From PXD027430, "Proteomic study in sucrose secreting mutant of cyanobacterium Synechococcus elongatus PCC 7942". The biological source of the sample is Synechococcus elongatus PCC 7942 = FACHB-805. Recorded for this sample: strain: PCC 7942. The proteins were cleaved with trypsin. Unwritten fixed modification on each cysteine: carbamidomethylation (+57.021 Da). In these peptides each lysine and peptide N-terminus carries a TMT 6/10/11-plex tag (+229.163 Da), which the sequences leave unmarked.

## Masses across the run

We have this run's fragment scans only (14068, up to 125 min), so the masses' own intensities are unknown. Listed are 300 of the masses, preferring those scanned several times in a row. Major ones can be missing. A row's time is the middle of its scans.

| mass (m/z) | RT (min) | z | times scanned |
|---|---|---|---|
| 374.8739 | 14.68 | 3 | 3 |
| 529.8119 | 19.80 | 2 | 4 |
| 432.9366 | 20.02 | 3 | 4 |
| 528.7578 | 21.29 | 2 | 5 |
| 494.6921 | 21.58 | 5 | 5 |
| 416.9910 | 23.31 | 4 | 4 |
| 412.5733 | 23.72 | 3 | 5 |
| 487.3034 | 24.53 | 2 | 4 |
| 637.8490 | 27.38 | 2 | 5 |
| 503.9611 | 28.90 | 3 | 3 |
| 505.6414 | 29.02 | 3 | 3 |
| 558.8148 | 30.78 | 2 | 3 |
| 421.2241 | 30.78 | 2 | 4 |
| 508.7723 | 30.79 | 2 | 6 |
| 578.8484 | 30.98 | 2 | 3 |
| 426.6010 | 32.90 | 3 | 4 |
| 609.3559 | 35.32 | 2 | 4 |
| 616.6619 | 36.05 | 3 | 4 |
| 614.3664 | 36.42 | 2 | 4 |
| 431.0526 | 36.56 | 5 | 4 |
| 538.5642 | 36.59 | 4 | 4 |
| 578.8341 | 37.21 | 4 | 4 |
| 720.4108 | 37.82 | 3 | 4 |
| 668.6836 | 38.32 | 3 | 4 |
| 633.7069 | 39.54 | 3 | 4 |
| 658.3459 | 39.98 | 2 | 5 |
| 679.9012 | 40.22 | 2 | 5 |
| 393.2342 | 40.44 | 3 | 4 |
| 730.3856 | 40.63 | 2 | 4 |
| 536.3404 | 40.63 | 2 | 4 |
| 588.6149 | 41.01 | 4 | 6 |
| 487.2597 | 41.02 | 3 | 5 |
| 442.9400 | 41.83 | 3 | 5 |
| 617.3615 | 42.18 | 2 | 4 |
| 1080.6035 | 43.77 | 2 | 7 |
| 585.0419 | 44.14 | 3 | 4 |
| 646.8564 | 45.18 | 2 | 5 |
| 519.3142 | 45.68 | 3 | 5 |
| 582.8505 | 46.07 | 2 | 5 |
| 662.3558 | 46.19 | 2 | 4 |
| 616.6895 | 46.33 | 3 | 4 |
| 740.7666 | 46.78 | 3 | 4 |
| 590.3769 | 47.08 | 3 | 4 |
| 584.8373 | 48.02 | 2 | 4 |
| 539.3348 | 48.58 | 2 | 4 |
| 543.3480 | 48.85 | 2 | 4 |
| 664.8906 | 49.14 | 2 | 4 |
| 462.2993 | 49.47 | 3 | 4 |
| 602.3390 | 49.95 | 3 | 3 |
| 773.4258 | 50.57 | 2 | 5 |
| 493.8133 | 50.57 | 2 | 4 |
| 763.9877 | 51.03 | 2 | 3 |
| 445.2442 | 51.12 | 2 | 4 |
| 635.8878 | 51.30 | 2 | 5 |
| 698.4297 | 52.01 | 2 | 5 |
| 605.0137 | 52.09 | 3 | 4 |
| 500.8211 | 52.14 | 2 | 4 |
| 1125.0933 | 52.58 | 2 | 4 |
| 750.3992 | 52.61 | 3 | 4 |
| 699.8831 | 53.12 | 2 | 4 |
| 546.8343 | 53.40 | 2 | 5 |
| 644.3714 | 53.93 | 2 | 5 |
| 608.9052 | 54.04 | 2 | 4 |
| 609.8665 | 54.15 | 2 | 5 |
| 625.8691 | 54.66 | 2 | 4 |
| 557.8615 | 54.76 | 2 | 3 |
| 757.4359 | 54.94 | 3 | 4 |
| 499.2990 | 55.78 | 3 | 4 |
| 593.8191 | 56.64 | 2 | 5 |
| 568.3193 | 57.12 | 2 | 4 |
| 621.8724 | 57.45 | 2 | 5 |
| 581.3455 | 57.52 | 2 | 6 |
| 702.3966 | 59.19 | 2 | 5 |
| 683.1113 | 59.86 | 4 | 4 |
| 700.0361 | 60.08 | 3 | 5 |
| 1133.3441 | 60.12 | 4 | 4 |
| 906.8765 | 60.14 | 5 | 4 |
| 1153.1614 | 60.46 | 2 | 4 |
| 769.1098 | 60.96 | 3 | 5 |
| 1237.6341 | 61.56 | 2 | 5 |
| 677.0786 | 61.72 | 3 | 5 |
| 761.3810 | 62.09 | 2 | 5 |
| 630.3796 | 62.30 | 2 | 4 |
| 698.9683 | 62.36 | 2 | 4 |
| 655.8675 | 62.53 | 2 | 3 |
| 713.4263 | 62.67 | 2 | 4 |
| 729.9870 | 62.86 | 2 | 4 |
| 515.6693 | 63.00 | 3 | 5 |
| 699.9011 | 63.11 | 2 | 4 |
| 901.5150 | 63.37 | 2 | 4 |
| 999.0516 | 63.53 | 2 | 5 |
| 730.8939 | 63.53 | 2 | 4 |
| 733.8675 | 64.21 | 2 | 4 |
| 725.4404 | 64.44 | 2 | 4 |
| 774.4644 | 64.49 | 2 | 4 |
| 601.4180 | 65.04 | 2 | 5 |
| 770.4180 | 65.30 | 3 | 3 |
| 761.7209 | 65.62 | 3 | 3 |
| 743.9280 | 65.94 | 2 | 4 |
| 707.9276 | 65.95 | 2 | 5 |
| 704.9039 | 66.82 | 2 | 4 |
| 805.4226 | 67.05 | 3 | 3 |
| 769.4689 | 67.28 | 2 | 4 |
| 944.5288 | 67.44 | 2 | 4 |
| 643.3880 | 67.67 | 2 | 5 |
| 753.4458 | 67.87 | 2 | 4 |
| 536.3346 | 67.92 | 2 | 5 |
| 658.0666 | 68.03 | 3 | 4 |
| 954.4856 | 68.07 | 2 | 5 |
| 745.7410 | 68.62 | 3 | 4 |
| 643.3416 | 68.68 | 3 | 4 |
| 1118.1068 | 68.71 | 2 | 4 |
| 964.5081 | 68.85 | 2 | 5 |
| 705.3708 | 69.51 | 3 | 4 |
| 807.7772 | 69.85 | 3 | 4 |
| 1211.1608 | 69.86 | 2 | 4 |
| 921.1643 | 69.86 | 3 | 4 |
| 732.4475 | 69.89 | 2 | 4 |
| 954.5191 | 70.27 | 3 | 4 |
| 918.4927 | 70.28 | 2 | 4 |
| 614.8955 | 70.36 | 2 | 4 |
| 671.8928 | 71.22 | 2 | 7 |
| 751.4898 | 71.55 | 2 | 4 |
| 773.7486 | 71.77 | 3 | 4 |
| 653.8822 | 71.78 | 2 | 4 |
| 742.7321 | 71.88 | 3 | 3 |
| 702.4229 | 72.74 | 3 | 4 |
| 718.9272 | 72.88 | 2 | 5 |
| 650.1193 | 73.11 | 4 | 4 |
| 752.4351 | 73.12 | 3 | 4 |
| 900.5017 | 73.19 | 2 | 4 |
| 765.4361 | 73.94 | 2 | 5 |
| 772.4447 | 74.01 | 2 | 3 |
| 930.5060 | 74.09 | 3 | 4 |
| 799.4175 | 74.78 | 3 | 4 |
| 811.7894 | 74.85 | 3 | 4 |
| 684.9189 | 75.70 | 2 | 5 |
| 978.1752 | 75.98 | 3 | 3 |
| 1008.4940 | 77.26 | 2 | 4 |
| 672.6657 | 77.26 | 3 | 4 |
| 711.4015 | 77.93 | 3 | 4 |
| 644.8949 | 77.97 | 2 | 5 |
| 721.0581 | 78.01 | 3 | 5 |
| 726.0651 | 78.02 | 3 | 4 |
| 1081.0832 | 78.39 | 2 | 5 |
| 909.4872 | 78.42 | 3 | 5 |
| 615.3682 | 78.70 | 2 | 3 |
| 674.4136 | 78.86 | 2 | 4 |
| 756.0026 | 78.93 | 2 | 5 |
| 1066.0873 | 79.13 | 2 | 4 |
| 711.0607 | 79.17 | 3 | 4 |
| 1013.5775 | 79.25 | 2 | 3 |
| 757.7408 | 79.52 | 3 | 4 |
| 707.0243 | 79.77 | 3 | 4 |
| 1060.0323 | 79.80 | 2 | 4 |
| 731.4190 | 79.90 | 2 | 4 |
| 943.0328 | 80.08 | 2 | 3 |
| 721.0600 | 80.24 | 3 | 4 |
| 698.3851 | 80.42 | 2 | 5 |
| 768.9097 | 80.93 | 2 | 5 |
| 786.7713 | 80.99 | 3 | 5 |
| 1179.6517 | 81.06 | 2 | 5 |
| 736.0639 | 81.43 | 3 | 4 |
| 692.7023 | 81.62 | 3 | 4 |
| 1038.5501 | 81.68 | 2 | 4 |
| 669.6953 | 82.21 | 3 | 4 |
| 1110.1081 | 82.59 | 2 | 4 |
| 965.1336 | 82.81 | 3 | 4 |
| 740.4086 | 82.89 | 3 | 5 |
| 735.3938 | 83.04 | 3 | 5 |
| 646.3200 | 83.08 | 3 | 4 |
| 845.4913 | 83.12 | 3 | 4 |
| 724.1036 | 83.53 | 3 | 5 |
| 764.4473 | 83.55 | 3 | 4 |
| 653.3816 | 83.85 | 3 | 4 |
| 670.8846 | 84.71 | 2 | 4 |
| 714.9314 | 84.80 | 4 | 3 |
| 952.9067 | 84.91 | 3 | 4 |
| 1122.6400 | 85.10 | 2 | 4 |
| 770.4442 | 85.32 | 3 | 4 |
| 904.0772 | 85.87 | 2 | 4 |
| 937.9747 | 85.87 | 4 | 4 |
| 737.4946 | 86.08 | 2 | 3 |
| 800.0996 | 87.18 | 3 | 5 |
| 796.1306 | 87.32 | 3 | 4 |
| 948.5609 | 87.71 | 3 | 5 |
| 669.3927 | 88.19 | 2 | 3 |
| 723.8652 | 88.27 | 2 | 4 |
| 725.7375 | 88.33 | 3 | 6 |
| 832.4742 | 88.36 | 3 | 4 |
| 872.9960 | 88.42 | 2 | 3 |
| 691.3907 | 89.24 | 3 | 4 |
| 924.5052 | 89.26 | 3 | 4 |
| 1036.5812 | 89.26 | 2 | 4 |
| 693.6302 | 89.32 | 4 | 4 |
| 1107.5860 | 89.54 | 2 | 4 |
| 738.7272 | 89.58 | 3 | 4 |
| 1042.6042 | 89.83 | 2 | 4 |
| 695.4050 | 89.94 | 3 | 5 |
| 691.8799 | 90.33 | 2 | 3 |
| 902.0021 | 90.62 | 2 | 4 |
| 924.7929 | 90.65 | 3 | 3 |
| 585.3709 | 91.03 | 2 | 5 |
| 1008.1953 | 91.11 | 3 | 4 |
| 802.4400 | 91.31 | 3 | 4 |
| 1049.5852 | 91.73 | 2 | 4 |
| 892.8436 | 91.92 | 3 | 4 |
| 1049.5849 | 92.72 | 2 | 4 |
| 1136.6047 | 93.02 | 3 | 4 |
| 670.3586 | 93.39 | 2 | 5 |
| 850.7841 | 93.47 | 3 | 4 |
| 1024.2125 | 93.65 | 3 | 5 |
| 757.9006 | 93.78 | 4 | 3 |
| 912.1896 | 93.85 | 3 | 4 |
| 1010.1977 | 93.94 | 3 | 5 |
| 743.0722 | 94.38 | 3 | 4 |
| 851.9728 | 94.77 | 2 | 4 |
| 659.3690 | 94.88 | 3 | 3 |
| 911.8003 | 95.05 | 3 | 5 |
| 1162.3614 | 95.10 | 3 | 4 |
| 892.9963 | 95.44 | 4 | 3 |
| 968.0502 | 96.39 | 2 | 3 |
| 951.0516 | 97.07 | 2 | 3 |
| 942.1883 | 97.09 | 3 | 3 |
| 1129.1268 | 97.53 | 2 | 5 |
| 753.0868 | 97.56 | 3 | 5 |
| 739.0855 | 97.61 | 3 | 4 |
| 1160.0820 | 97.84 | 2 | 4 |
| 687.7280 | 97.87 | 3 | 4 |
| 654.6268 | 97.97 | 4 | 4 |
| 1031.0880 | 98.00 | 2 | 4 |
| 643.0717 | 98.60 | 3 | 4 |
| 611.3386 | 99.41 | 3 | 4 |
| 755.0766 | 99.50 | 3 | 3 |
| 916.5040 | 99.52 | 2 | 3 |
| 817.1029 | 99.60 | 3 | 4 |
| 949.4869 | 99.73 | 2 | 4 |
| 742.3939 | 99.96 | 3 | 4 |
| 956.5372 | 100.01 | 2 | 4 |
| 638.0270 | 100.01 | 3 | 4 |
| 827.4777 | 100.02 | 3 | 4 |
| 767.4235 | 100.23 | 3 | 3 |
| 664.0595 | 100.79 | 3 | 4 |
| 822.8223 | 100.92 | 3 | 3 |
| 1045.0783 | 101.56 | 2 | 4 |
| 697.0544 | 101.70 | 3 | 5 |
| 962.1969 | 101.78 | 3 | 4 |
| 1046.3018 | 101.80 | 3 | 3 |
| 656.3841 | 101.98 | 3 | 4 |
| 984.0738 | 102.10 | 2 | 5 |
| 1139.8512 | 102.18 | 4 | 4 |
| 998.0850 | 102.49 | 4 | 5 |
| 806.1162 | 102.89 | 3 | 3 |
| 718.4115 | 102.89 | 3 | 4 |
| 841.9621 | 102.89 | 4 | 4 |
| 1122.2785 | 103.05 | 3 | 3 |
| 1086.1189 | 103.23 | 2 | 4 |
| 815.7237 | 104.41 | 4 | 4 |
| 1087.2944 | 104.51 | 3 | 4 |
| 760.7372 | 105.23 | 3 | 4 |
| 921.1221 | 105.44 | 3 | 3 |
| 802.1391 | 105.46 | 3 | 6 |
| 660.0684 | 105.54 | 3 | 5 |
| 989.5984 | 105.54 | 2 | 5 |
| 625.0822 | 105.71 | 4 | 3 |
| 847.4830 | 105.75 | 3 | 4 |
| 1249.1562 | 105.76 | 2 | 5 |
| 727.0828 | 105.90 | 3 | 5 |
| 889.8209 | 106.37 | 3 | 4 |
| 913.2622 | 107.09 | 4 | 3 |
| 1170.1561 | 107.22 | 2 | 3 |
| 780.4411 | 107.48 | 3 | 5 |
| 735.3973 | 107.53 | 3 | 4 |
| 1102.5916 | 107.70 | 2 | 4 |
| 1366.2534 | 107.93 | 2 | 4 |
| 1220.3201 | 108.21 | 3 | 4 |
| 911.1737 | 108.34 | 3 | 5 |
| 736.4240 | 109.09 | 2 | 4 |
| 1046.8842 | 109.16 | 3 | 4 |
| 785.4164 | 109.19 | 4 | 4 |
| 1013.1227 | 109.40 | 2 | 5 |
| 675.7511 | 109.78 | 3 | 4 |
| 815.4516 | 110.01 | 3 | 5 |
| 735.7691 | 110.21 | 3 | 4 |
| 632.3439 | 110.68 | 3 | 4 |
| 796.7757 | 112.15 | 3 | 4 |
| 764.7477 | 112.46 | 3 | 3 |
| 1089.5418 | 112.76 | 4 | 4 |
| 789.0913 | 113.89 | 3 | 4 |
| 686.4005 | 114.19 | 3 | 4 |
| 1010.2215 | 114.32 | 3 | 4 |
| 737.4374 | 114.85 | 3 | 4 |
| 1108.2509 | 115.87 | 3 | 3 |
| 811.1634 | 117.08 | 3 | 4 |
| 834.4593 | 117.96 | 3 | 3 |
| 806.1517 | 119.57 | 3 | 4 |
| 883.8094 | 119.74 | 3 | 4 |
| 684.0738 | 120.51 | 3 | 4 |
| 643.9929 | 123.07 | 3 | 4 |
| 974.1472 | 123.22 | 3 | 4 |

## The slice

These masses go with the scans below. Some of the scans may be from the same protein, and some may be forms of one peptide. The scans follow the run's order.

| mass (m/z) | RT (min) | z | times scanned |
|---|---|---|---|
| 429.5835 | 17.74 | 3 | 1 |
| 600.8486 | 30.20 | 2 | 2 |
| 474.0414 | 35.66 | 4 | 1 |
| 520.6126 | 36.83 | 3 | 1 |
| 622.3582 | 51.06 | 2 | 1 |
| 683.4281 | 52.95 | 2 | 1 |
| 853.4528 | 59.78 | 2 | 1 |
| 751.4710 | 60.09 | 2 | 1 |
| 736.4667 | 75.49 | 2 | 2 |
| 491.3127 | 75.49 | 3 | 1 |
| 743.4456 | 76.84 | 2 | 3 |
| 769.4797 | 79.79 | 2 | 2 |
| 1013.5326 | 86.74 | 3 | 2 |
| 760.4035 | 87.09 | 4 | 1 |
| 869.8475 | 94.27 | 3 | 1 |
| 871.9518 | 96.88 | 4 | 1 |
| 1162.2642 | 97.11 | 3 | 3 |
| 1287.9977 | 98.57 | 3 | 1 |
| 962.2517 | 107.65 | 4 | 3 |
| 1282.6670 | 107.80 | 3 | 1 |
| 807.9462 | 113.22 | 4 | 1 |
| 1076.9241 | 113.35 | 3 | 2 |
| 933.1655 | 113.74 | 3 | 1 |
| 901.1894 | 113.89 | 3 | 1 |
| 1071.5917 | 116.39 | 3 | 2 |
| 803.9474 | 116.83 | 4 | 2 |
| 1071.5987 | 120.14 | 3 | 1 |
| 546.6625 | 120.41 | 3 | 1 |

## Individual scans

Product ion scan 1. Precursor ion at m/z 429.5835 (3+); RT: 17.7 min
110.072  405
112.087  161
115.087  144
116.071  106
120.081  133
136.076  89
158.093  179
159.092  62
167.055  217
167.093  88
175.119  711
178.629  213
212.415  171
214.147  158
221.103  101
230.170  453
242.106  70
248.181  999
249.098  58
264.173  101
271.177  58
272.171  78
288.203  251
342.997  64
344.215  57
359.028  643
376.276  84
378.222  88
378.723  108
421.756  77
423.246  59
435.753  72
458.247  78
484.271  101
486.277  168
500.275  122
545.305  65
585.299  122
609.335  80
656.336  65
Ions assigned: 175.12 -> y1 | 288.20 -> y2 | 545.31 -> y4 | 435.75 -> b5++ | 500.28 -> b6++ | 158.09 -> y1-NH3 | 271.18 -> y2-NH3 | 656.34 -> y5-NH3 | 484.27 -> b2-NH3 | 112.09 -> imm(R-NH3) | 230.17 -> whole tag
Proposed peptide: DRIQQEIR, probability 0.99
Protein: DUF3086 domain-containing protein (Synpcc7942_0380, Q31RA7)

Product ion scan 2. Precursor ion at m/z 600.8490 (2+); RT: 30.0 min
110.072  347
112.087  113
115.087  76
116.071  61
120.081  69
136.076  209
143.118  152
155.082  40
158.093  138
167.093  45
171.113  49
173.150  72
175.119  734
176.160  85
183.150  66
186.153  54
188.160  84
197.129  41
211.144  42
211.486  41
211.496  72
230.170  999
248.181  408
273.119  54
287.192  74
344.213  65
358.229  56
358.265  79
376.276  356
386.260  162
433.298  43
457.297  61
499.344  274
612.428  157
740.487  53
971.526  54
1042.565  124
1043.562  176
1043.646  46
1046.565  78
Ions assigned: 175.12 -> y1 | 287.19 -> b1 | 386.26 -> b2 | 499.34 -> b3 | 612.43 -> b4 | 740.49 -> b5 | 158.09 -> y1-NH3 | 273.12 -> y2-NH3 | 358.27 -> a2 | 112.09 -> imm(R-NH3) | 230.17 -> whole tag
Proposed peptide: GVLIQGNDR, probability 0.99
Protein: Elongation factor G (fusA, Q31PV4)

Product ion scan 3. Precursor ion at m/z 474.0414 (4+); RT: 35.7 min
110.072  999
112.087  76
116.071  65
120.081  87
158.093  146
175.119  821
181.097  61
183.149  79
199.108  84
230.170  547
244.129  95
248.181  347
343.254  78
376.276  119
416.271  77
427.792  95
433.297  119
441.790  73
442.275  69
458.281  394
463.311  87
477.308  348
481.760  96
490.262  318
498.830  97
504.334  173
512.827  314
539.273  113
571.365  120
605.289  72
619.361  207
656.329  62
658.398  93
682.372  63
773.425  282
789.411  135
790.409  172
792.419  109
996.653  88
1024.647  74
Ions assigned: 376.28 -> y1 | 433.30 -> y2 | 504.33 -> y3 | 619.36 -> y4 | 441.79 -> b6++ | 477.31 -> b7++ | 1024.65 -> b8 | 512.83 -> b8++ | 416.27 -> y2-NH3 | 996.65 -> a8 | 110.07 -> imm(H) | 112.09 -> imm(R-NH3) | 230.17 -> whole tag
Proposed peptide: VRNIGIAAHIDAGK, probability 0.99
Protein: Elongation factor G (fusA, Q31PV4)

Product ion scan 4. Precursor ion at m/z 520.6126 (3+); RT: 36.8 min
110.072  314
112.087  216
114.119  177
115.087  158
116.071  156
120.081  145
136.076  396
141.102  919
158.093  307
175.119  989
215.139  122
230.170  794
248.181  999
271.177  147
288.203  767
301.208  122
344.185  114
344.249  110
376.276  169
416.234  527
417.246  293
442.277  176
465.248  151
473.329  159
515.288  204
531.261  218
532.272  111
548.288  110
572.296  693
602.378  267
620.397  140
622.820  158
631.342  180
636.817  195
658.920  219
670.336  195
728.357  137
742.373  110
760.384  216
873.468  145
Ions assigned: 175.12 -> y1 | 288.20 -> y2 | 417.25 -> y3 | 532.27 -> y4 | 631.34 -> y5 | 760.38 -> y6 | 873.47 -> y7 | 515.29 -> y8++ | 301.21 -> b1 | 416.23 -> b2 | 531.26 -> b3 | 344.19 -> b4++ | 465.25 -> b6++ | 572.30 -> b8++ | 636.82 -> b9++ | 158.09 -> y1-NH3 | 271.18 -> y2-NH3 | 742.37 -> y6-H2O | 670.34 -> b4-NH3 | 112.09 -> imm(R-NH3) | 230.17 -> whole tag
Proposed peptide: ADDRIEVDELR, probability 0.99
Protein: Elongation factor G (fusA, Q31PV4)

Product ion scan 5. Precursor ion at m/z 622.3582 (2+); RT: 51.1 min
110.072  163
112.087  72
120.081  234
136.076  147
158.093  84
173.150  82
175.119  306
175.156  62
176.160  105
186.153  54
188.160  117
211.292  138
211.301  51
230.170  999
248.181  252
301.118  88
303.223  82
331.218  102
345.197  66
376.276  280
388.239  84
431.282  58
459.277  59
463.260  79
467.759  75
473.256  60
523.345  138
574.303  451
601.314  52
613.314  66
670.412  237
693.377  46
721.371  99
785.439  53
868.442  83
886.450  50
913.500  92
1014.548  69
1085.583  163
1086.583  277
Ions assigned: 376.28 -> y1 | 523.35 -> y2 | 670.41 -> y3 | 785.44 -> y4 | 913.50 -> y6 | 331.22 -> b1 | 388.24 -> b2 | 459.28 -> b3 | 574.30 -> b4 | 721.37 -> b5 | 868.44 -> b6 | 303.22 -> a1 | 431.28 -> a3 | 693.38 -> a5 | 120.08 -> imm(F) | 230.17 -> whole tag
Proposed peptide: TGADFFK, probability 0.99
Protein: Elongation factor G (fusA, Q31PV4)

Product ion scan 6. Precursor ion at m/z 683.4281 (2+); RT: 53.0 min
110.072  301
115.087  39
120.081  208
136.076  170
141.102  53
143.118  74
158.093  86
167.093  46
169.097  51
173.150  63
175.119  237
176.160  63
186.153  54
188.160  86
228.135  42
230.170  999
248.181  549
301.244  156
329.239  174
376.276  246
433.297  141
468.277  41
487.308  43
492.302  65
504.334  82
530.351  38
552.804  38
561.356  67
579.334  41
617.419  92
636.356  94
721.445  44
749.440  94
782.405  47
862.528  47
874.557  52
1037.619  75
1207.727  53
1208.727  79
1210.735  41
Ions assigned: 376.28 -> y1 | 504.33 -> y2 | 617.42 -> y3 | 874.56 -> y6 | 1037.62 -> y7 | 329.24 -> b1 | 492.30 -> b2 | 579.33 -> b3 | 636.36 -> b4 | 749.44 -> b5 | 862.53 -> b6 | 487.31 -> y2-NH3 | 301.24 -> a1 | 721.45 -> a5 | 136.08 -> imm(Y) | 230.17 -> whole tag
Proposed peptide: VYSGILQK, probability 0.99
Protein: Elongation factor G (fusA, Q31PV4)

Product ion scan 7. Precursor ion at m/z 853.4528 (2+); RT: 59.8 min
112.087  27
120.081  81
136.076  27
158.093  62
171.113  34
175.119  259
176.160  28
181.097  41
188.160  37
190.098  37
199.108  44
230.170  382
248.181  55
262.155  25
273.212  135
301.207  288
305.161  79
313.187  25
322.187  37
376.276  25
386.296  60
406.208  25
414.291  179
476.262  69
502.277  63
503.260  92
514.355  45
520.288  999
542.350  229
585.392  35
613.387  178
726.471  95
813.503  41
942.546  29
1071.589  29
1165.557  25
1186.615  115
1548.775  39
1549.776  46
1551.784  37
Ions assigned: 175.12 -> y1 | 322.19 -> y2 | 520.29 -> y4 | 301.21 -> b1 | 414.29 -> b2 | 542.35 -> b3 | 613.39 -> b4 | 726.47 -> b5 | 813.50 -> b6 | 942.55 -> b7 | 1071.59 -> b8 | 1186.62 -> b9 | 158.09 -> y1-NH3 | 305.16 -> y2-NH3 | 406.21 -> y3-NH3 | 502.28 -> y4-H2O | 503.26 -> y4-NH3 | 273.21 -> a1 | 386.30 -> a2 | 514.36 -> a3 | 585.39 -> a4 | 171.11 -> internal PT-CO | 181.10 -> internal PT-H2O | 199.11 -> internal PT | 313.19 -> internal LQA | 112.09 -> imm(R-NH3) | 120.08 -> imm(F) | 230.17 -> whole tag
Proposed peptide: ALQALSEEDPTFR, probability 0.99
Protein: Elongation factor G (fusA, Q31PV4)

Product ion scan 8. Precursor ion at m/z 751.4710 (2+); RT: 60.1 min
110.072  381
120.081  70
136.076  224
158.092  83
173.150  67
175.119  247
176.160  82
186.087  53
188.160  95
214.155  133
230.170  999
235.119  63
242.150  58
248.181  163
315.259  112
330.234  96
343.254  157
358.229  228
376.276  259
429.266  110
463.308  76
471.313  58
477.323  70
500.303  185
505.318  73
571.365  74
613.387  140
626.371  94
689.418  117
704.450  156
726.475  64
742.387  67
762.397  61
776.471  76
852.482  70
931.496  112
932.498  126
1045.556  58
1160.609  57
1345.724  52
Ions assigned: 376.28 -> y1 | 505.32 -> y2 | 776.47 -> y5 | 358.23 -> b1 | 429.27 -> b2 | 500.30 -> b3 | 613.39 -> b4 | 726.48 -> b5 | 330.23 -> a1 | 230.17 -> whole tag
Proposed peptide: QAALLASIEK, probability 0.99
Protein: DUF3086 domain-containing protein (Synpcc7942_0380, Q31RA7)

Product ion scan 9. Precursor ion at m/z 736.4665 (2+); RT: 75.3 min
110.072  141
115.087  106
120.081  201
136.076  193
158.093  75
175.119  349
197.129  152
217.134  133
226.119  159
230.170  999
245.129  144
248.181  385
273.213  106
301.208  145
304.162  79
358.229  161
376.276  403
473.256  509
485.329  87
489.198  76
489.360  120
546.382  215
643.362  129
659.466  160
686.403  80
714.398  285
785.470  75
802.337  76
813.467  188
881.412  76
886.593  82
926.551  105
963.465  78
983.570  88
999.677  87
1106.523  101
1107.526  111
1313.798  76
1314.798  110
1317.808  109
Ions assigned: 376.28 -> y1 | 489.36 -> y2 | 546.38 -> y3 | 659.47 -> y4 | 886.59 -> y7 | 999.68 -> y8 | 301.21 -> b1 | 358.23 -> b2 | 473.26 -> b3 | 643.36 -> b5 | 714.40 -> b6 | 813.47 -> b7 | 926.55 -> b8 | 983.57 -> b9 | 273.21 -> a1 | 686.40 -> a6 | 785.47 -> a7 | 230.17 -> whole tag
Proposed peptide: AGDLGAVLGLK, probability 0.99
Protein: Elongation factor G (fusA, Q31PV4)

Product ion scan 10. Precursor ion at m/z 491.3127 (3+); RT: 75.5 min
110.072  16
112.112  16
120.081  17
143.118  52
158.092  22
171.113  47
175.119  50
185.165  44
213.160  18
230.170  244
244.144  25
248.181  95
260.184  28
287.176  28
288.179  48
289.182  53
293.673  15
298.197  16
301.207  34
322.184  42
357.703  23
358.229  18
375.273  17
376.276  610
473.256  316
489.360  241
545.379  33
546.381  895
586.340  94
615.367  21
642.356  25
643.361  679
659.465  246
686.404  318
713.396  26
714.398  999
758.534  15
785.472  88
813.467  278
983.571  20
The same neutral mass as scan 9, at another charge and at about the same time. Shared peaks include scan 9's b5, b6, b7, b9, y1, y2, y3 and y4.
Ions assigned: 376.28 -> y1 | 489.36 -> y2 | 546.38 -> y3 | 659.47 -> y4 | 758.53 -> y5 | 301.21 -> b1 | 358.23 -> b2 | 473.26 -> b3 | 586.34 -> b4 | 643.36 -> b5 | 714.40 -> b6 | 813.47 -> b7 | 983.57 -> b9 | 615.37 -> a5 | 686.40 -> a6 | 785.47 -> a7 | 143.12 -> internal LG-CO | 171.11 -> internal LG | 185.17 -> internal VL-CO | 213.16 -> internal VL | 230.17 -> whole tag
Proposed peptide: AGDLGAVLGLK, probability 0.99
Protein: Elongation factor G (fusA, Q31PV4)

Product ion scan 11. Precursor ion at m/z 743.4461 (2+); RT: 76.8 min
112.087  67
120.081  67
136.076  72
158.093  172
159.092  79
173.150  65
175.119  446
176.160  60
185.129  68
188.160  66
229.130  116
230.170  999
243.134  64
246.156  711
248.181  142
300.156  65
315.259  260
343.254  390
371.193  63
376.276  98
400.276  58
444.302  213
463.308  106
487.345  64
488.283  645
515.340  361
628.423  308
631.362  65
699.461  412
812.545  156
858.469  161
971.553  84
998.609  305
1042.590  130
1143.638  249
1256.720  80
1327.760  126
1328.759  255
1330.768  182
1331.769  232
Ions assigned: 175.12 -> y1 | 246.16 -> y2 | 488.28 -> y4 | 858.47 -> y8 | 971.55 -> y9 | 1042.59 -> y10 | 1143.64 -> y11 | 343.25 -> b1 | 444.30 -> b2 | 515.34 -> b3 | 628.42 -> b4 | 699.46 -> b5 | 812.55 -> b6 | 998.61 -> b8 | 158.09 -> y1-NH3 | 229.13 -> y2-NH3 | 315.26 -> a1 | 487.35 -> a3 | 185.13 -> internal AI | 243.13 -> internal LE | 300.16 -> internal LAD | 371.19 -> internal ALAD | 112.09 -> imm(R-NH3) | 230.17 -> whole tag
Proposed peptide: LTAIALADLEAR, probability 0.99
Protein: DUF3086 domain-containing protein (Synpcc7942_0380, Q31RA7)

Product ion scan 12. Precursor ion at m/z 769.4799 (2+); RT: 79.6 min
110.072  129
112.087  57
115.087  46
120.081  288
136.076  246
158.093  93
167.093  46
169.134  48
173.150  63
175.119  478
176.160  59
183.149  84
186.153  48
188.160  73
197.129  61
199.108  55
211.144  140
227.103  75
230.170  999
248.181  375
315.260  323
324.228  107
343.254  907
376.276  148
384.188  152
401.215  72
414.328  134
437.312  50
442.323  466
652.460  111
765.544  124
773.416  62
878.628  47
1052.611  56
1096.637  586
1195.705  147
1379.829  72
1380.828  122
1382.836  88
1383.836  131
Ions assigned: 175.12 -> y1 | 401.22 -> y3 | 773.42 -> y7 | 1096.64 -> y10 | 1195.71 -> y11 | 343.25 -> b1 | 442.32 -> b2 | 652.46 -> b4 | 765.54 -> b5 | 878.63 -> b6 | 158.09 -> y1-NH3 | 384.19 -> y3-NH3 | 315.26 -> a1 | 414.33 -> a2 | 169.13 -> internal VP-CO | 183.15 -> internal PL-CO | 197.13 -> internal VP | 199.11 -> internal TP | 211.14 -> internal PL | 227.10 -> internal PE | 324.23 -> internal PLI | 437.31 -> internal PLIL | 112.09 -> imm(R-NH3) | 230.17 -> whole tag
Proposed peptide: LVPLILASTPER, probability 0.99
Protein: DUF3086 domain-containing protein (Synpcc7942_0380, Q31RA7)

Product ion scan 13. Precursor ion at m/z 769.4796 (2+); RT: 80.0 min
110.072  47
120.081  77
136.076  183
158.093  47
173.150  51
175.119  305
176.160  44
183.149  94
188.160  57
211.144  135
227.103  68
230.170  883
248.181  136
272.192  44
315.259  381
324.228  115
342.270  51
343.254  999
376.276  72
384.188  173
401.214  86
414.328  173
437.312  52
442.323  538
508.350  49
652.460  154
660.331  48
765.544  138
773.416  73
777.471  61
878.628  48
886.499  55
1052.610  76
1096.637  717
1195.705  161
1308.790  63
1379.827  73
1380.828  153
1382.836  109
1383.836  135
Same precursor as scan 12 and at about the same time. The peaks in common include that scan's b4, b5, b6, y1, y3, y7, y10 and y11.
Ions assigned: 175.12 -> y1 | 401.21 -> y3 | 660.33 -> y6 | 773.42 -> y7 | 886.50 -> y8 | 1096.64 -> y10 | 1195.71 -> y11 | 343.25 -> b1 | 442.32 -> b2 | 652.46 -> b4 | 765.54 -> b5 | 878.63 -> b6 | 158.09 -> y1-NH3 | 384.19 -> y3-NH3 | 315.26 -> a1 | 414.33 -> a2 | 183.15 -> internal PL-CO | 211.14 -> internal PL | 227.10 -> internal PE | 324.23 -> internal PLI | 437.31 -> internal PLIL | 508.35 -> internal PLILA | 230.17 -> whole tag
Proposed peptide: LVPLILASTPER, probability 0.99
Protein: DUF3086 domain-containing protein (Synpcc7942_0380, Q31RA7)

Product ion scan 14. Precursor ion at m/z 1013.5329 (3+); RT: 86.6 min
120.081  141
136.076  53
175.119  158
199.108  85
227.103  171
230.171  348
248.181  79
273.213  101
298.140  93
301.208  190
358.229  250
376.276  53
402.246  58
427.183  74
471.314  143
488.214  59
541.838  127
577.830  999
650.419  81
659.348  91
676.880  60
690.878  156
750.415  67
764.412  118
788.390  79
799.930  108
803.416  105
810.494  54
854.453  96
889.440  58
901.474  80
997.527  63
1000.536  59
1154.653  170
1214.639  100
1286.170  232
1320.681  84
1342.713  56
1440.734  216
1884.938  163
Ions assigned: 175.12 -> y1 | 402.25 -> y3 | 659.35 -> y5 | 788.39 -> y6 | 901.47 -> y7 | 1214.64 -> y10 | 1440.73 -> y12 | 1884.94 -> y16 | 301.21 -> b1 | 1154.65 -> b9 | 577.83 -> b9++ | 690.88 -> b11++ | 764.41 -> b12++ | 799.93 -> b13++ | 997.53 -> y8-NH3 | 650.42 -> b4-NH3 | 273.21 -> a1 | 199.11 -> internal PE-CO | 227.10 -> internal PE | 298.14 -> internal APE | 427.18 -> internal PEAE | 488.21 -> internal PGFAD | 120.08 -> imm(F) | 230.17 -> whole tag
Proposed peptide: APLRPGFADPEFAPEAELIEQELNR, probability 0.90
Protein: DUF3086 domain-containing protein (Synpcc7942_0380, Q31RA7)

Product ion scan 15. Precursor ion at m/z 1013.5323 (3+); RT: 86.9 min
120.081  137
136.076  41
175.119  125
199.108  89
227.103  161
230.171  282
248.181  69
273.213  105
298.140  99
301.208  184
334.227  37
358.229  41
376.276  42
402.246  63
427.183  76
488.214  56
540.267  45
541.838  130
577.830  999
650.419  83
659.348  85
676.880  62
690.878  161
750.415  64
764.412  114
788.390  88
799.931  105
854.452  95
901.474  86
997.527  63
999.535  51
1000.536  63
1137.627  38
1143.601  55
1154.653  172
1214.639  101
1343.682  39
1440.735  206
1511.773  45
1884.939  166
Same precursor as scan 14 and at about the same time. Recurring here: that scan's y1, y3, y5, y6, y7, y10, y12 and y16.
Ions assigned: 175.12 -> y1 | 402.25 -> y3 | 659.35 -> y5 | 788.39 -> y6 | 901.47 -> y7 | 1143.60 -> y9 | 1214.64 -> y10 | 1343.68 -> y11 | 1440.74 -> y12 | 1511.77 -> y13 | 1884.94 -> y16 | 301.21 -> b1 | 334.23 -> b4++ | 1154.65 -> b9 | 577.83 -> b9++ | 690.88 -> b11++ | 764.41 -> b12++ | 799.93 -> b13++ | 997.53 -> y8-NH3 | 650.42 -> b4-NH3 | 1137.63 -> b9-NH3 | 273.21 -> a1 | 199.11 -> internal PE-CO | 227.10 -> internal PE | 298.14 -> internal APE | 427.18 -> internal PEAE | 488.21 -> internal PGFAD | 540.27 -> internal PEAEL | 120.08 -> imm(F) | 230.17 -> whole tag
Proposed peptide: APLRPGFADPEFAPEAELIEQELNR, probability 0.99
Protein: DUF3086 domain-containing protein (Synpcc7942_0380, Q31RA7)

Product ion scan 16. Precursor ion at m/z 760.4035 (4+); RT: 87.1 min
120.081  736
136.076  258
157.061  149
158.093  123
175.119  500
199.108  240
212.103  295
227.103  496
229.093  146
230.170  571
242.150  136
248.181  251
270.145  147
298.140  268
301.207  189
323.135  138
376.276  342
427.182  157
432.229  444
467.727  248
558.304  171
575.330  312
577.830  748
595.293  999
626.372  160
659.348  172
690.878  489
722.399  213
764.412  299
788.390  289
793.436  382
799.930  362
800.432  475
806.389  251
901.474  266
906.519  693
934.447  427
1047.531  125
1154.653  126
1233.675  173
Same neutral mass as scan 14, in a different charge state. Recurring here: scan 14's b9++, b11++, b12++, b13++, y1, y5, y6 and y7.
Ions assigned: 175.12 -> y1 | 659.35 -> y5 | 788.39 -> y6 | 901.47 -> y7 | 301.21 -> b1 | 1154.65 -> b9 | 577.83 -> b9++ | 690.88 -> b11++ | 764.41 -> b12++ | 799.93 -> b13++ | 158.09 -> y1-NH3 | 298.14 -> internal APE | 427.18 -> internal PEAE | 120.08 -> imm(F) | 230.17 -> whole tag | 800.43 -> b13++ 13C
Proposed peptide: APLRPGFADPEFAPEAELIEQELNR, probability 0.90
Protein: DUF3086 domain-containing protein (Synpcc7942_0380, Q31RA7)
Apparently also in the isolation window: SDYPNQINNVLAFPGVFR (3+, m/z 760.74): 432.23 -> b2 | 575.33 -> y5 | 595.29 -> b3 | 722.40 -> y6 | 793.44 -> y7 | 806.39 -> b5 | 906.52 -> y8 | 934.45 -> b6 | 1047.53 -> b7 | 1233.68 -> y11

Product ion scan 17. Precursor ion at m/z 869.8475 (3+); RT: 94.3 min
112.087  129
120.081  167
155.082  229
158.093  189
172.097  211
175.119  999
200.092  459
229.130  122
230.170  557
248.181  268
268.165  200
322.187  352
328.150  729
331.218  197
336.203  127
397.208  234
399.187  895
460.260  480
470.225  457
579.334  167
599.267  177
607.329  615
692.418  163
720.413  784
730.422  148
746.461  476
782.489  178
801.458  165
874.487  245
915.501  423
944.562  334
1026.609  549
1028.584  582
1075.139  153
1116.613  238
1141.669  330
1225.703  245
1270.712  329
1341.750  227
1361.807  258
Ions assigned: 175.12 -> y1 | 782.49 -> y8 | 1026.61 -> y10 | 746.46 -> y14++ | 944.56 -> y18++ | 331.22 -> b1 | 460.26 -> b2 | 607.33 -> b3 | 720.41 -> b4 | 874.49 -> b6 | 1116.61 -> b8 | 158.09 -> y1-NH3 | 229.13 -> y2-NH3 | 1361.81 -> y13-NH3 | 579.33 -> a3 | 692.42 -> a4 | 155.08 -> internal PG | 268.17 -> internal LPG | 397.21 -> internal PGIE | 112.09 -> imm(R-NH3) | 120.08 -> imm(F) | 230.17 -> whole tag
Proposed peptide: TEFLPGIELPVRPFPGILGVAR, probability 0.90
Protein: Probable amidase (Synpcc7942_1548, Q31MZ1)

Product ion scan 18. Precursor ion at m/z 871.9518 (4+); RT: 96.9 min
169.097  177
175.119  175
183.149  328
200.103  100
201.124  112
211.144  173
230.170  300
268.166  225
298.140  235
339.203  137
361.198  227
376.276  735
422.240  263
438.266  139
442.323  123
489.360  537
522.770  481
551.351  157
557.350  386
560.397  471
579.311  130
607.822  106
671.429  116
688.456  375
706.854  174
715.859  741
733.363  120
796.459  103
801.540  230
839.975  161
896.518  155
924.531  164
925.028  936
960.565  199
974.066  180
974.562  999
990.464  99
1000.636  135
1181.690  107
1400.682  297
Ions assigned: 175.12 -> y1 | 361.20 -> y2 | 733.36 -> y6 | 990.46 -> y8 | 1400.68 -> y12 | 438.27 -> b2 | 551.35 -> b3 | 522.77 -> b7++ | 579.31 -> b8++ | 607.82 -> b9++ | 715.86 -> b11++ | 706.85 -> b11-H2O++ | 298.14 -> internal PAE | 230.17 -> whole tag
Proposed peptide: AHIYTNDLGTDILVTDIPAELQETAAEWR, probability 0.90
Protein: Elongation factor G (fusA, Q31PV4)

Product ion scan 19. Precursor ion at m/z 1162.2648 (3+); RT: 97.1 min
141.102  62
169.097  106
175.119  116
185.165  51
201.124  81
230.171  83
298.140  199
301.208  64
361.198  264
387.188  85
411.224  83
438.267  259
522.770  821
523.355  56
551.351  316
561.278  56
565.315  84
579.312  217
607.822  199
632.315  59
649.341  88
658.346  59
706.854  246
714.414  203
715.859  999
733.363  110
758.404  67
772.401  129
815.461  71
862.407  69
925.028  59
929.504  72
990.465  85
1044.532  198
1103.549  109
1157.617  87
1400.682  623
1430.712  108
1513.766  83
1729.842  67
Same neutral mass as scan 18, in a different charge state and at about the same time. The peaks in common include that scan's b8++, b9++, b11++, y1, y2, y6, y8 and y12.
Ions assigned: 175.12 -> y1 | 361.20 -> y2 | 561.28 -> y4 | 632.32 -> y5 | 733.36 -> y6 | 862.41 -> y7 | 990.47 -> y8 | 1103.55 -> y9 | 1400.68 -> y12 | 1513.77 -> y13 | 1729.84 -> y15 | 301.21 -> b1 | 438.27 -> b2 | 551.35 -> b3 | 714.41 -> b4 | 815.46 -> b5 | 929.50 -> b6 | 1044.53 -> b7 | 522.77 -> b7++ | 1157.62 -> b8 | 579.31 -> b8++ | 607.82 -> b9++ | 658.35 -> b10++ | 1430.71 -> b11 | 715.86 -> b11++ | 772.40 -> b12++ | 649.34 -> b10-H2O++ | 706.85 -> b11-H2O++ | 523.36 -> a3 | 141.10 -> internal PA-CO | 169.10 -> internal PA | 201.12 -> internal VT | 298.14 -> internal PAE | 387.19 -> internal DLGT | 411.22 -> internal IPAE | 230.17 -> whole tag
Proposed peptide: AHIYTNDLGTDILVTDIPAELQETAAEWR, probability 0.99
Protein: Elongation factor G (fusA, Q31PV4)

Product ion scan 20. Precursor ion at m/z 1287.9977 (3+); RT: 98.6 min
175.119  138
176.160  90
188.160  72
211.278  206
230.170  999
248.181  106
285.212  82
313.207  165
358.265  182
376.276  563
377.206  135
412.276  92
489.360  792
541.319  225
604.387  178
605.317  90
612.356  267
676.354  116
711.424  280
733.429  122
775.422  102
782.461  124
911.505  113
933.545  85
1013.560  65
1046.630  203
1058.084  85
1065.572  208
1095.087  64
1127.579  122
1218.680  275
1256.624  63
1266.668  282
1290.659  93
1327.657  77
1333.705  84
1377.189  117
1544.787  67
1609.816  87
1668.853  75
Ions assigned: 376.28 -> y1 | 489.36 -> y2 | 604.39 -> y3 | 733.43 -> y4 | 933.55 -> y6 | 1046.63 -> y7 | 1218.68 -> y9 | 1333.71 -> y10 | 1609.82 -> y12 | 1065.57 -> y14++ | 377.21 -> b1 | 605.32 -> b3 | 676.35 -> b4 | 775.42 -> b5 | 358.27 -> y1-H2O | 412.28 -> b2-CH4SO | 541.32 -> b3-CH4SO | 612.36 -> b4-CH4SO | 711.42 -> b5-CH4SO | 782.46 -> b6-CH4SO | 911.51 -> b7-CH4SO | 1127.58 -> b9-CH4SO | 1327.66 -> b11-CH4SO | 1668.85 -> b14-CH4SO | 1256.62 -> b18-NH3++ | 1266.67 -> parent-CH4SO+++ | 230.17 -> whole tag
Proposed peptide: M[Oxidation]VEAVAETDEALLDKYFEDGDLSIEDIK, probability 0.99
Protein: Elongation factor G (fusA, Q31PV4)

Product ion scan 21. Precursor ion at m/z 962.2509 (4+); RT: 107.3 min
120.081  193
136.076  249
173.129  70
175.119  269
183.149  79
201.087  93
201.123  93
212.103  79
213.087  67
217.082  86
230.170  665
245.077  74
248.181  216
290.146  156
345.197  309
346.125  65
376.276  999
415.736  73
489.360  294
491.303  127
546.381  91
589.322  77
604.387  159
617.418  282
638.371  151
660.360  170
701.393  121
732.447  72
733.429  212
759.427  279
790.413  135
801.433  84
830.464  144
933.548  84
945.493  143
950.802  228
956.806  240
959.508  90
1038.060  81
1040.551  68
Relative to scan 20, the neutral mass is about 16.00 Da lighter. Recurring here: scan 20's y1, y2, y3, y4 and y6. Shifted by that mass: scan 20's b3 to 589.32, b4 to 660.36, b5 to 759.43.
Ions assigned: 376.28 -> y1 | 489.36 -> y2 | 604.39 -> y3 | 733.43 -> y4 | 933.55 -> y6 | 589.32 -> b3 | 660.36 -> b4 | 759.43 -> b5 | 830.46 -> b6 | 959.51 -> b7 | 173.13 -> internal LS-CO | 201.09 -> internal EA | 201.12 -> internal LS | 217.08 -> internal TD | 245.08 -> internal DE | 346.13 -> internal ETD | 120.08 -> imm(F) | 136.08 -> imm(Y) | 230.17 -> whole tag
Proposed peptide: MVEAVAETDEALLDKYFEDGDLSIEDIK, probability 0.90
Protein: Elongation factor G (fusA, Q31PV4)

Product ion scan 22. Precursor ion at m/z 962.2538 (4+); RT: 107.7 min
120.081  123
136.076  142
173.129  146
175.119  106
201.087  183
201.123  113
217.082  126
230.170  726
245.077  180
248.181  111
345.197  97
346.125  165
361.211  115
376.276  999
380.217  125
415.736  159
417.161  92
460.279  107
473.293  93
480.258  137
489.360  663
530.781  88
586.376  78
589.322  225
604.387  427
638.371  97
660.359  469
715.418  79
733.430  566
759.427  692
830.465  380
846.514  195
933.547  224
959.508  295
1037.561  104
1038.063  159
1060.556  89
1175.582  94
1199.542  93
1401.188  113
The same precursor as scan 21 and at about the same time. Shared peaks include scan 21's b5, b6, b7, y1, y2, y3, y4 and y6.
Ions assigned: 376.28 -> y1 | 489.36 -> y2 | 604.39 -> y3 | 733.43 -> y4 | 846.51 -> y5 | 933.55 -> y6 | 361.21 -> b1 | 460.28 -> b2 | 589.32 -> b3 | 660.36 -> b4 | 759.43 -> b5 | 830.47 -> b6 | 959.51 -> b7 | 1060.56 -> b8 | 1175.58 -> b9 | 1037.56 -> b15++ | 586.38 -> y3-H2O | 715.42 -> y4-H2O | 173.13 -> internal LS-CO | 201.09 -> internal EA | 201.12 -> internal LS | 217.08 -> internal TD | 245.08 -> internal DE | 346.13 -> internal ETD | 417.16 -> internal AETD | 473.29 -> internal DK | 120.08 -> imm(F) | 136.08 -> imm(Y) | 230.17 -> whole tag | 1038.06 -> b15++ 13C
Proposed peptide: MVEAVAETDEALLDKYFEDGDLSIEDIK, probability 0.99
Protein: Elongation factor G (fusA, Q31PV4)

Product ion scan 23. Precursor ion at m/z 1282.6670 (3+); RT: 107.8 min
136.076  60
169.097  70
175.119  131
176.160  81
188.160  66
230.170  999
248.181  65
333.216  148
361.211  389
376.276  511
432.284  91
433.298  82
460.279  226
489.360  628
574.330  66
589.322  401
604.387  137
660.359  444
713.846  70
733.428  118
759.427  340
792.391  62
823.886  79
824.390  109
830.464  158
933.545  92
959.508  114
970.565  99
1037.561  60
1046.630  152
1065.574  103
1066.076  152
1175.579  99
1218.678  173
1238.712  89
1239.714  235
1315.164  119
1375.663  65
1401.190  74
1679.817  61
The same neutral mass as scan 21, in a different charge state. Shared peaks include that scan's b5, b6, b7, y1, y2, y3, y4 and y6.
Ions assigned: 376.28 -> y1 | 489.36 -> y2 | 604.39 -> y3 | 733.43 -> y4 | 933.55 -> y6 | 1046.63 -> y7 | 1218.68 -> y9 | 1065.57 -> y14++ | 361.21 -> b1 | 460.28 -> b2 | 589.32 -> b3 | 660.36 -> b4 | 759.43 -> b5 | 830.46 -> b6 | 959.51 -> b7 | 1175.58 -> b9 | 1375.66 -> b11 | 1037.56 -> b15++ | 333.22 -> a1 | 432.28 -> a2 | 136.08 -> imm(Y) | 230.17 -> whole tag | 1066.08 -> y14++ 13C
Proposed peptide: MVEAVAETDEALLDKYFEDGDLSIEDIK, probability 0.99
Protein: Elongation factor G (fusA, Q31PV4)

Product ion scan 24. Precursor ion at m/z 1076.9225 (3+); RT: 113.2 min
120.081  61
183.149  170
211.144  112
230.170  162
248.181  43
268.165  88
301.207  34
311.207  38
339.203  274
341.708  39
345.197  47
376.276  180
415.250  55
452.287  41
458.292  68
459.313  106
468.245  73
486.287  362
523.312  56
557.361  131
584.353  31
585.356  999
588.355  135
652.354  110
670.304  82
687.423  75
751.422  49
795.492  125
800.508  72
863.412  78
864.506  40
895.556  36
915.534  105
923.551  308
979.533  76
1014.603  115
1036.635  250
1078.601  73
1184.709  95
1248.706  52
Ions assigned: 376.28 -> y1 | 523.31 -> y2 | 652.35 -> y3 | 751.42 -> y4 | 864.51 -> y5 | 979.53 -> y6 | 1078.60 -> y7 | 1248.71 -> y9 | 301.21 -> b1 | 415.25 -> b2 | 486.29 -> b3 | 585.36 -> b4 | 795.49 -> b6 | 923.55 -> b7 | 1036.64 -> b8 | 459.31 -> y2-CH4SO | 588.36 -> y3-CH4SO | 687.42 -> y4-CH4SO | 800.51 -> y5-CH4SO | 915.53 -> y6-CH4SO | 1014.60 -> y7-CH4SO | 1184.71 -> y9-CH4SO | 458.29 -> a3 | 557.36 -> a4 | 895.56 -> a7 | 183.15 -> internal PI-CO | 211.14 -> internal PI | 268.17 -> internal AVP | 339.20 -> internal PIQ | 452.29 -> internal PIQI | 468.25 -> internal PIGAE | 120.08 -> imm(F) | 230.17 -> whole tag
Proposed peptide: ANAVPIQIPIGAESDFQGIVDLVEM[Oxidation]K, probability 0.99
Protein: Elongation factor G (fusA, Q31PV4)

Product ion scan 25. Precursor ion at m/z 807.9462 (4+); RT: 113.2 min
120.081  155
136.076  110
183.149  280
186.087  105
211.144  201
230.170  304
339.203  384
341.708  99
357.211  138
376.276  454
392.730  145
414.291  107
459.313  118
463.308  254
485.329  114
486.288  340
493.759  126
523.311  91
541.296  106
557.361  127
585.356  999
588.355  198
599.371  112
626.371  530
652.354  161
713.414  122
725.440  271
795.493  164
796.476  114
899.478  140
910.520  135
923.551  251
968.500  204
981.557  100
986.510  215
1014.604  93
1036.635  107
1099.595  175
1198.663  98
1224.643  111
Same neutral mass as scan 24, in a different charge state and at about the same time. Recurring here: that scan's b3, b4, b6, b7, b8, y1, y2 and y3.
Ions assigned: 376.28 -> y1 | 523.31 -> y2 | 652.35 -> y3 | 486.29 -> b3 | 585.36 -> b4 | 795.49 -> b6 | 923.55 -> b7 | 1036.64 -> b8 | 459.31 -> y2-CH4SO | 588.36 -> y3-CH4SO | 1014.60 -> y7-CH4SO | 557.36 -> a4 | 339.20 -> internal PIQ | 120.08 -> imm(F) | 230.17 -> whole tag
Proposed peptide: ANAVPIQIPIGAESDFQGIVDLVEM[Oxidation]K, probability 0.90
Protein: Elongation factor G (fusA, Q31PV4)

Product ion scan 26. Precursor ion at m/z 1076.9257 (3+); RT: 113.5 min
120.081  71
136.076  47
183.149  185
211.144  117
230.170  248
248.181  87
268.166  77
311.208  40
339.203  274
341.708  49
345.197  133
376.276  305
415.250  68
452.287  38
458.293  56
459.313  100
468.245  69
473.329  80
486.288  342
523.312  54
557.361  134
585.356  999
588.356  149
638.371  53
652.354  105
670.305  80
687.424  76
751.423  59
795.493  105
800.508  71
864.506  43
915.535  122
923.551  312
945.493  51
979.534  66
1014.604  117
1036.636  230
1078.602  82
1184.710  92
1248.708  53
Same neutral mass as scan 25, in a different charge state and at about the same time. Recurring here: that scan's b3, b4, b6, b7, b8, y1, y2 and y3.
Ions assigned: 376.28 -> y1 | 523.31 -> y2 | 652.35 -> y3 | 751.42 -> y4 | 864.51 -> y5 | 979.53 -> y6 | 1078.60 -> y7 | 1248.71 -> y9 | 415.25 -> b2 | 486.29 -> b3 | 585.36 -> b4 | 795.49 -> b6 | 923.55 -> b7 | 1036.64 -> b8 | 459.31 -> y2-CH4SO | 588.36 -> y3-CH4SO | 687.42 -> y4-CH4SO | 800.51 -> y5-CH4SO | 915.54 -> y6-CH4SO | 1014.60 -> y7-CH4SO | 1184.71 -> y9-CH4SO | 458.29 -> a3 | 557.36 -> a4 | 183.15 -> internal PI-CO | 211.14 -> internal PI | 268.17 -> internal AVP | 339.20 -> internal PIQ | 452.29 -> internal PIQI | 468.25 -> internal PIGAE | 120.08 -> imm(F) | 230.17 -> whole tag
Proposed peptide: ANAVPIQIPIGAESDFQGIVDLVEM[Oxidation]K, probability 0.99
Protein: Elongation factor G (fusA, Q31PV4)

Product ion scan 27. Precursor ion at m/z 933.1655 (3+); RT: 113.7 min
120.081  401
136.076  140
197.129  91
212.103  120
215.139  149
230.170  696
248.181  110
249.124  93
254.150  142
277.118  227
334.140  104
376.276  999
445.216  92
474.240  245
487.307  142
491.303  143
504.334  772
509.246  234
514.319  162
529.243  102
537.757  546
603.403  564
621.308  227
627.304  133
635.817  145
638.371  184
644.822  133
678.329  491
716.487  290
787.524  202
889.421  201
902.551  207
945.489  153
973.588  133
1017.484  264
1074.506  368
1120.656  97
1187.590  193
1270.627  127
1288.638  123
Ions assigned: 376.28 -> y1 | 504.33 -> y2 | 603.40 -> y3 | 716.49 -> y4 | 787.52 -> y5 | 902.55 -> y6 | 973.59 -> y7 | 1120.66 -> y8 | 474.24 -> b2 | 621.31 -> b3 | 678.33 -> b4 | 889.42 -> b6 | 1017.48 -> b7 | 1074.51 -> b8 | 1187.59 -> b9 | 1288.64 -> b10 | 1270.63 -> b10-H2O | 197.13 -> internal IT-H2O | 212.10 -> internal PN | 215.14 -> internal IT | 249.12 -> internal FE-CO | 277.12 -> internal FE | 334.14 -> internal FAD | 120.08 -> imm(F) | 230.17 -> whole tag
Proposed peptide: EDFGPNQGITLFEFADALVQK, probability 0.99
Protein: DUF3086 domain-containing protein (Synpcc7942_0380, Q31RA7)

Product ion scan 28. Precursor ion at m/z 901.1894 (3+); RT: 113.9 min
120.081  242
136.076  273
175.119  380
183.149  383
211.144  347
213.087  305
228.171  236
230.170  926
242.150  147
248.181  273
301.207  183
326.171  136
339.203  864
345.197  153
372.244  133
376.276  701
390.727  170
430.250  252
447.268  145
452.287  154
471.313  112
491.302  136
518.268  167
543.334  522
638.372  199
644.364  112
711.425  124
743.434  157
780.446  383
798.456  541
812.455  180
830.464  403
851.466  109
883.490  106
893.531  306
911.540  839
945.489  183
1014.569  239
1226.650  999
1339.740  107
Ions assigned: 175.12 -> y1 | 518.27 -> y4 | 1014.57 -> y9 | 1226.65 -> y11 | 1339.74 -> y12 | 301.21 -> b1 | 430.25 -> b2 | 543.33 -> b3 | 711.43 -> b5 | 798.46 -> b6 | 911.54 -> b7 | 780.45 -> b6-H2O | 893.53 -> b7-H2O | 183.15 -> internal LP-CO | 211.14 -> internal LP | 213.09 -> internal PD | 242.15 -> internal LQ | 326.17 -> internal LPD | 339.20 -> internal PLQ | 452.29 -> internal LPLQ | 230.17 -> whole tag
Proposed peptide: AELPASLPLQLLPDIAAQLSQQR, probability 0.99
Protein: Coenzyme A biosynthesis bifunctional protein CoaBC (coaBC, Q31RJ5)

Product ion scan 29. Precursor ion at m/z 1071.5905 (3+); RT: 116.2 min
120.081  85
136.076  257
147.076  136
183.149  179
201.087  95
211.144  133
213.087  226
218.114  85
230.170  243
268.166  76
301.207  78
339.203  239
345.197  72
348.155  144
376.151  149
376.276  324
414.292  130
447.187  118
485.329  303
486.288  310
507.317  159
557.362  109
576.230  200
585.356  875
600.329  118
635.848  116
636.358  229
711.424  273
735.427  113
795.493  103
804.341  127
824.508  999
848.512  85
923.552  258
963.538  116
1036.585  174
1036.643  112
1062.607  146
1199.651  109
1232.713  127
Relative to scan 24, this peptide measures about 16.00 Da lighter. The peaks in common include that scan's b1, b3, b4, b6, b7, b8 and y1. Shifted by that mass: that scan's y2 to 507.32, y3 to 636.36, y4 to 735.43, y5 to 848.51, y6 to 963.54.
Ions assigned: 376.28 -> y1 | 507.32 -> y2 | 636.36 -> y3 | 735.43 -> y4 | 848.51 -> y5 | 963.54 -> y6 | 1062.61 -> y7 | 1232.71 -> y9 | 301.21 -> b1 | 486.29 -> b3 | 585.36 -> b4 | 795.49 -> b6 | 923.55 -> b7 | 1036.64 -> b8 | 557.36 -> a4 | 268.17 -> internal AVP | 339.20 -> internal PIQ | 120.08 -> imm(F) | 230.17 -> whole tag
Proposed peptide: ANAVPIQIPIGAESDFQGIVDLVEMK, probability 0.99
Protein: Elongation factor G (fusA, Q31PV4)
Apparently also in the isolation window: AIAPELPDYAELDAILAQ (2+, m/z 1071.58): 147.08 -> y1 | 218.11 -> y2 | 414.29 -> b2 | 485.33 -> b3 | 711.42 -> b5 | 824.51 -> b6 | 1036.59 -> b8 | 1199.65 -> b9

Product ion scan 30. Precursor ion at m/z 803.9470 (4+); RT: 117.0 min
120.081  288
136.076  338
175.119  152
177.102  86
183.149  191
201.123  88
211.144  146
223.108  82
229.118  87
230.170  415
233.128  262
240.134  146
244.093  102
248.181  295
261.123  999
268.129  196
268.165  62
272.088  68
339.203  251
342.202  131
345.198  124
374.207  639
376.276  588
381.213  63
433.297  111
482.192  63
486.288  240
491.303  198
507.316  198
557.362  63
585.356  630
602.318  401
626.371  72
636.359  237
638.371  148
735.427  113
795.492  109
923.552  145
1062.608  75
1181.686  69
The same neutral mass as scan 29, in a different charge state. Shared peaks include scan 29's b4, b6, b7, y1, y2, y3, y4 and y7.
Ions assigned: 376.28 -> y1 | 507.32 -> y2 | 636.36 -> y3 | 735.43 -> y4 | 1062.61 -> y7 | 486.29 -> b3 | 585.36 -> b4 | 795.49 -> b6 | 923.55 -> b7 | 557.36 -> a4 | 268.17 -> internal AVP | 339.20 -> internal PIQ | 342.20 -> internal LVE | 120.08 -> imm(F) | 230.17 -> whole tag
Proposed peptide: ANAVPIQIPIGAESDFQGIVDLVEMK, probability 0.90
Protein: Elongation factor G (fusA, Q31PV4)

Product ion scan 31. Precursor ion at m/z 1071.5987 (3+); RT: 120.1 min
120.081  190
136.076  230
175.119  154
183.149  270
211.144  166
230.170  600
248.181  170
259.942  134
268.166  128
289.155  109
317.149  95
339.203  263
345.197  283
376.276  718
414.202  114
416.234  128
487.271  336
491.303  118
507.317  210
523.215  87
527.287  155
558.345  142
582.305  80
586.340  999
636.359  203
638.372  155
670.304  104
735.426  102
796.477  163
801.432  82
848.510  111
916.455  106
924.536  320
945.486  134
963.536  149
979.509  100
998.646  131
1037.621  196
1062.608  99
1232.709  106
Same neutral mass as scan 30, in a different charge state, but 3 min later. The peaks in common include scan 30's y1, y2, y3, y4 and y7.
Ions assigned: 376.28 -> y1 | 507.32 -> y2 | 636.36 -> y3 | 735.43 -> y4 | 848.51 -> y5 | 963.54 -> y6 | 1062.61 -> y7 | 1232.71 -> y9 | 268.17 -> internal AVP | 339.20 -> internal PIQ | 120.08 -> imm(F) | 230.17 -> whole tag
Proposed peptide: ANAVPIQIPIGAESDFQGIVDLVEMK, probability 0.90
Protein: Elongation factor G (fusA, Q31PV4)

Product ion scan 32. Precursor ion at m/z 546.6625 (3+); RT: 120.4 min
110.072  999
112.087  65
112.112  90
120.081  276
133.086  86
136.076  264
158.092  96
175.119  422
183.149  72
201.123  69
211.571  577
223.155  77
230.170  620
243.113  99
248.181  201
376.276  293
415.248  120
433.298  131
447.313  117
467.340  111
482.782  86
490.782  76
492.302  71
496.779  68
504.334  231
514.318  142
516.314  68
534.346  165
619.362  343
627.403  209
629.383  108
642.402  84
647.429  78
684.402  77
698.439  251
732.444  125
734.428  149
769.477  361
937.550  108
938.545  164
Against scan 3, this peptide measures about 255.17 Da lighter. The peaks in common include scan 3's y1, y2, y3 and y4. Shifted by that mass: that scan's b8 to 769.48 (b6 here).
Ions assigned: 376.28 -> y1 | 433.30 -> y2 | 504.33 -> y3 | 619.36 -> y4 | 732.44 -> y5 | 514.32 -> b3 | 627.40 -> b4 | 698.44 -> b5 | 769.48 -> b6 | 110.07 -> imm(H) | 230.17 -> whole tag
Proposed peptide: NIGIAAHIDAGK, probability 0.99
Protein: Elongation factor G (fusA, Q31PV4)

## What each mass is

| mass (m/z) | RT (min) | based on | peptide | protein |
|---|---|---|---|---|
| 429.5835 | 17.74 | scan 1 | DRIQQEIR | DUF3086 domain-containing protein (Q31RA7) |
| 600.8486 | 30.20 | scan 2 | GVLIQGNDR | fusA |
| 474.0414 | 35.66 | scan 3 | VRNIGIAAHIDAGK | fusA |
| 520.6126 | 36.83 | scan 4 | ADDRIEVDELR | fusA |
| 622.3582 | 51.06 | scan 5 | TGADFFK | fusA |
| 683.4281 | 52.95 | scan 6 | VYSGILQK | fusA |
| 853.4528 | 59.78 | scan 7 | ALQALSEEDPTFR | fusA |
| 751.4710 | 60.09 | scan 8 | QAALLASIEK | DUF3086 domain-containing protein (Q31RA7) |
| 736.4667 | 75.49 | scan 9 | AGDLGAVLGLK | fusA |
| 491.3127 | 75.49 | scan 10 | AGDLGAVLGLK | fusA |
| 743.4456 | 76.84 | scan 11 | LTAIALADLEAR | DUF3086 domain-containing protein (Q31RA7) |
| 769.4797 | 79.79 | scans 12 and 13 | LVPLILASTPER | DUF3086 domain-containing protein (Q31RA7) |
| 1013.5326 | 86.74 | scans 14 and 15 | APLRPGFADPEFAPEAELIEQELNR | DUF3086 domain-containing protein (Q31RA7) |
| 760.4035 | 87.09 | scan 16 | APLRPGFADPEFAPEAELIEQELNR | DUF3086 domain-containing protein (Q31RA7) |
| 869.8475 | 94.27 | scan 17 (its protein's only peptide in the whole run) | TEFLPGIELPVRPFPGILGVAR | Probable amidase (Q31MZ1) (rests on one peptide) |
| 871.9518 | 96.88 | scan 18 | AHIYTNDLGTDILVTDIPAELQETAAEWR | fusA |
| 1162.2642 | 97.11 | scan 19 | AHIYTNDLGTDILVTDIPAELQETAAEWR | fusA |
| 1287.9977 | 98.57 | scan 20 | M[Oxidation]VEAVAETDEALLDKYFEDGDLSIEDIK | fusA |
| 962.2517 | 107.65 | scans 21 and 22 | MVEAVAETDEALLDKYFEDGDLSIEDIK | fusA |
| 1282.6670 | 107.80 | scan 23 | MVEAVAETDEALLDKYFEDGDLSIEDIK | fusA |
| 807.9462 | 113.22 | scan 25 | ANAVPIQIPIGAESDFQGIVDLVEM[Oxidation]K | fusA |
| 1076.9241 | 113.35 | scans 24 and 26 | ANAVPIQIPIGAESDFQGIVDLVEM[Oxidation]K | fusA |
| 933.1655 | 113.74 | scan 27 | EDFGPNQGITLFEFADALVQK | DUF3086 domain-containing protein (Q31RA7) |
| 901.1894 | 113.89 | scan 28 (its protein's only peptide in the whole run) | AELPASLPLQLLPDIAAQLSQQR | coaBC (rests on one peptide) |
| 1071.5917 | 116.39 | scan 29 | ANAVPIQIPIGAESDFQGIVDLVEMK | fusA |
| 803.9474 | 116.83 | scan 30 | ANAVPIQIPIGAESDFQGIVDLVEMK | fusA |
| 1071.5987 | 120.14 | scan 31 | ANAVPIQIPIGAESDFQGIVDLVEMK | fusA |
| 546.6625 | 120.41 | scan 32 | NIGIAAHIDAGK | fusA |

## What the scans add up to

- Scans 1, 8, 11, 12, 13, 14, 15, 16 and 27: 6 peptides of DUF3086 domain-containing protein (Synpcc7942_0380, Q31RA7). These scans cover residues 67-88, 94-101, 161-185, 252-263 and 280-300 of its 347 residues.
- Scans 2, 3, 4, 5, 6, 7, 9, 10, 18, 19, 20, 21, 22, 23, 24, 25, 26, 29, 30, 31 and 32: 11 peptides of Elongation factor G (fusA, Q31PV4). These scans cover residues 10-23, 140-146, 157-211, 214-241, 247-255, 330-337, 360-381 and 426-438 of its 694 residues.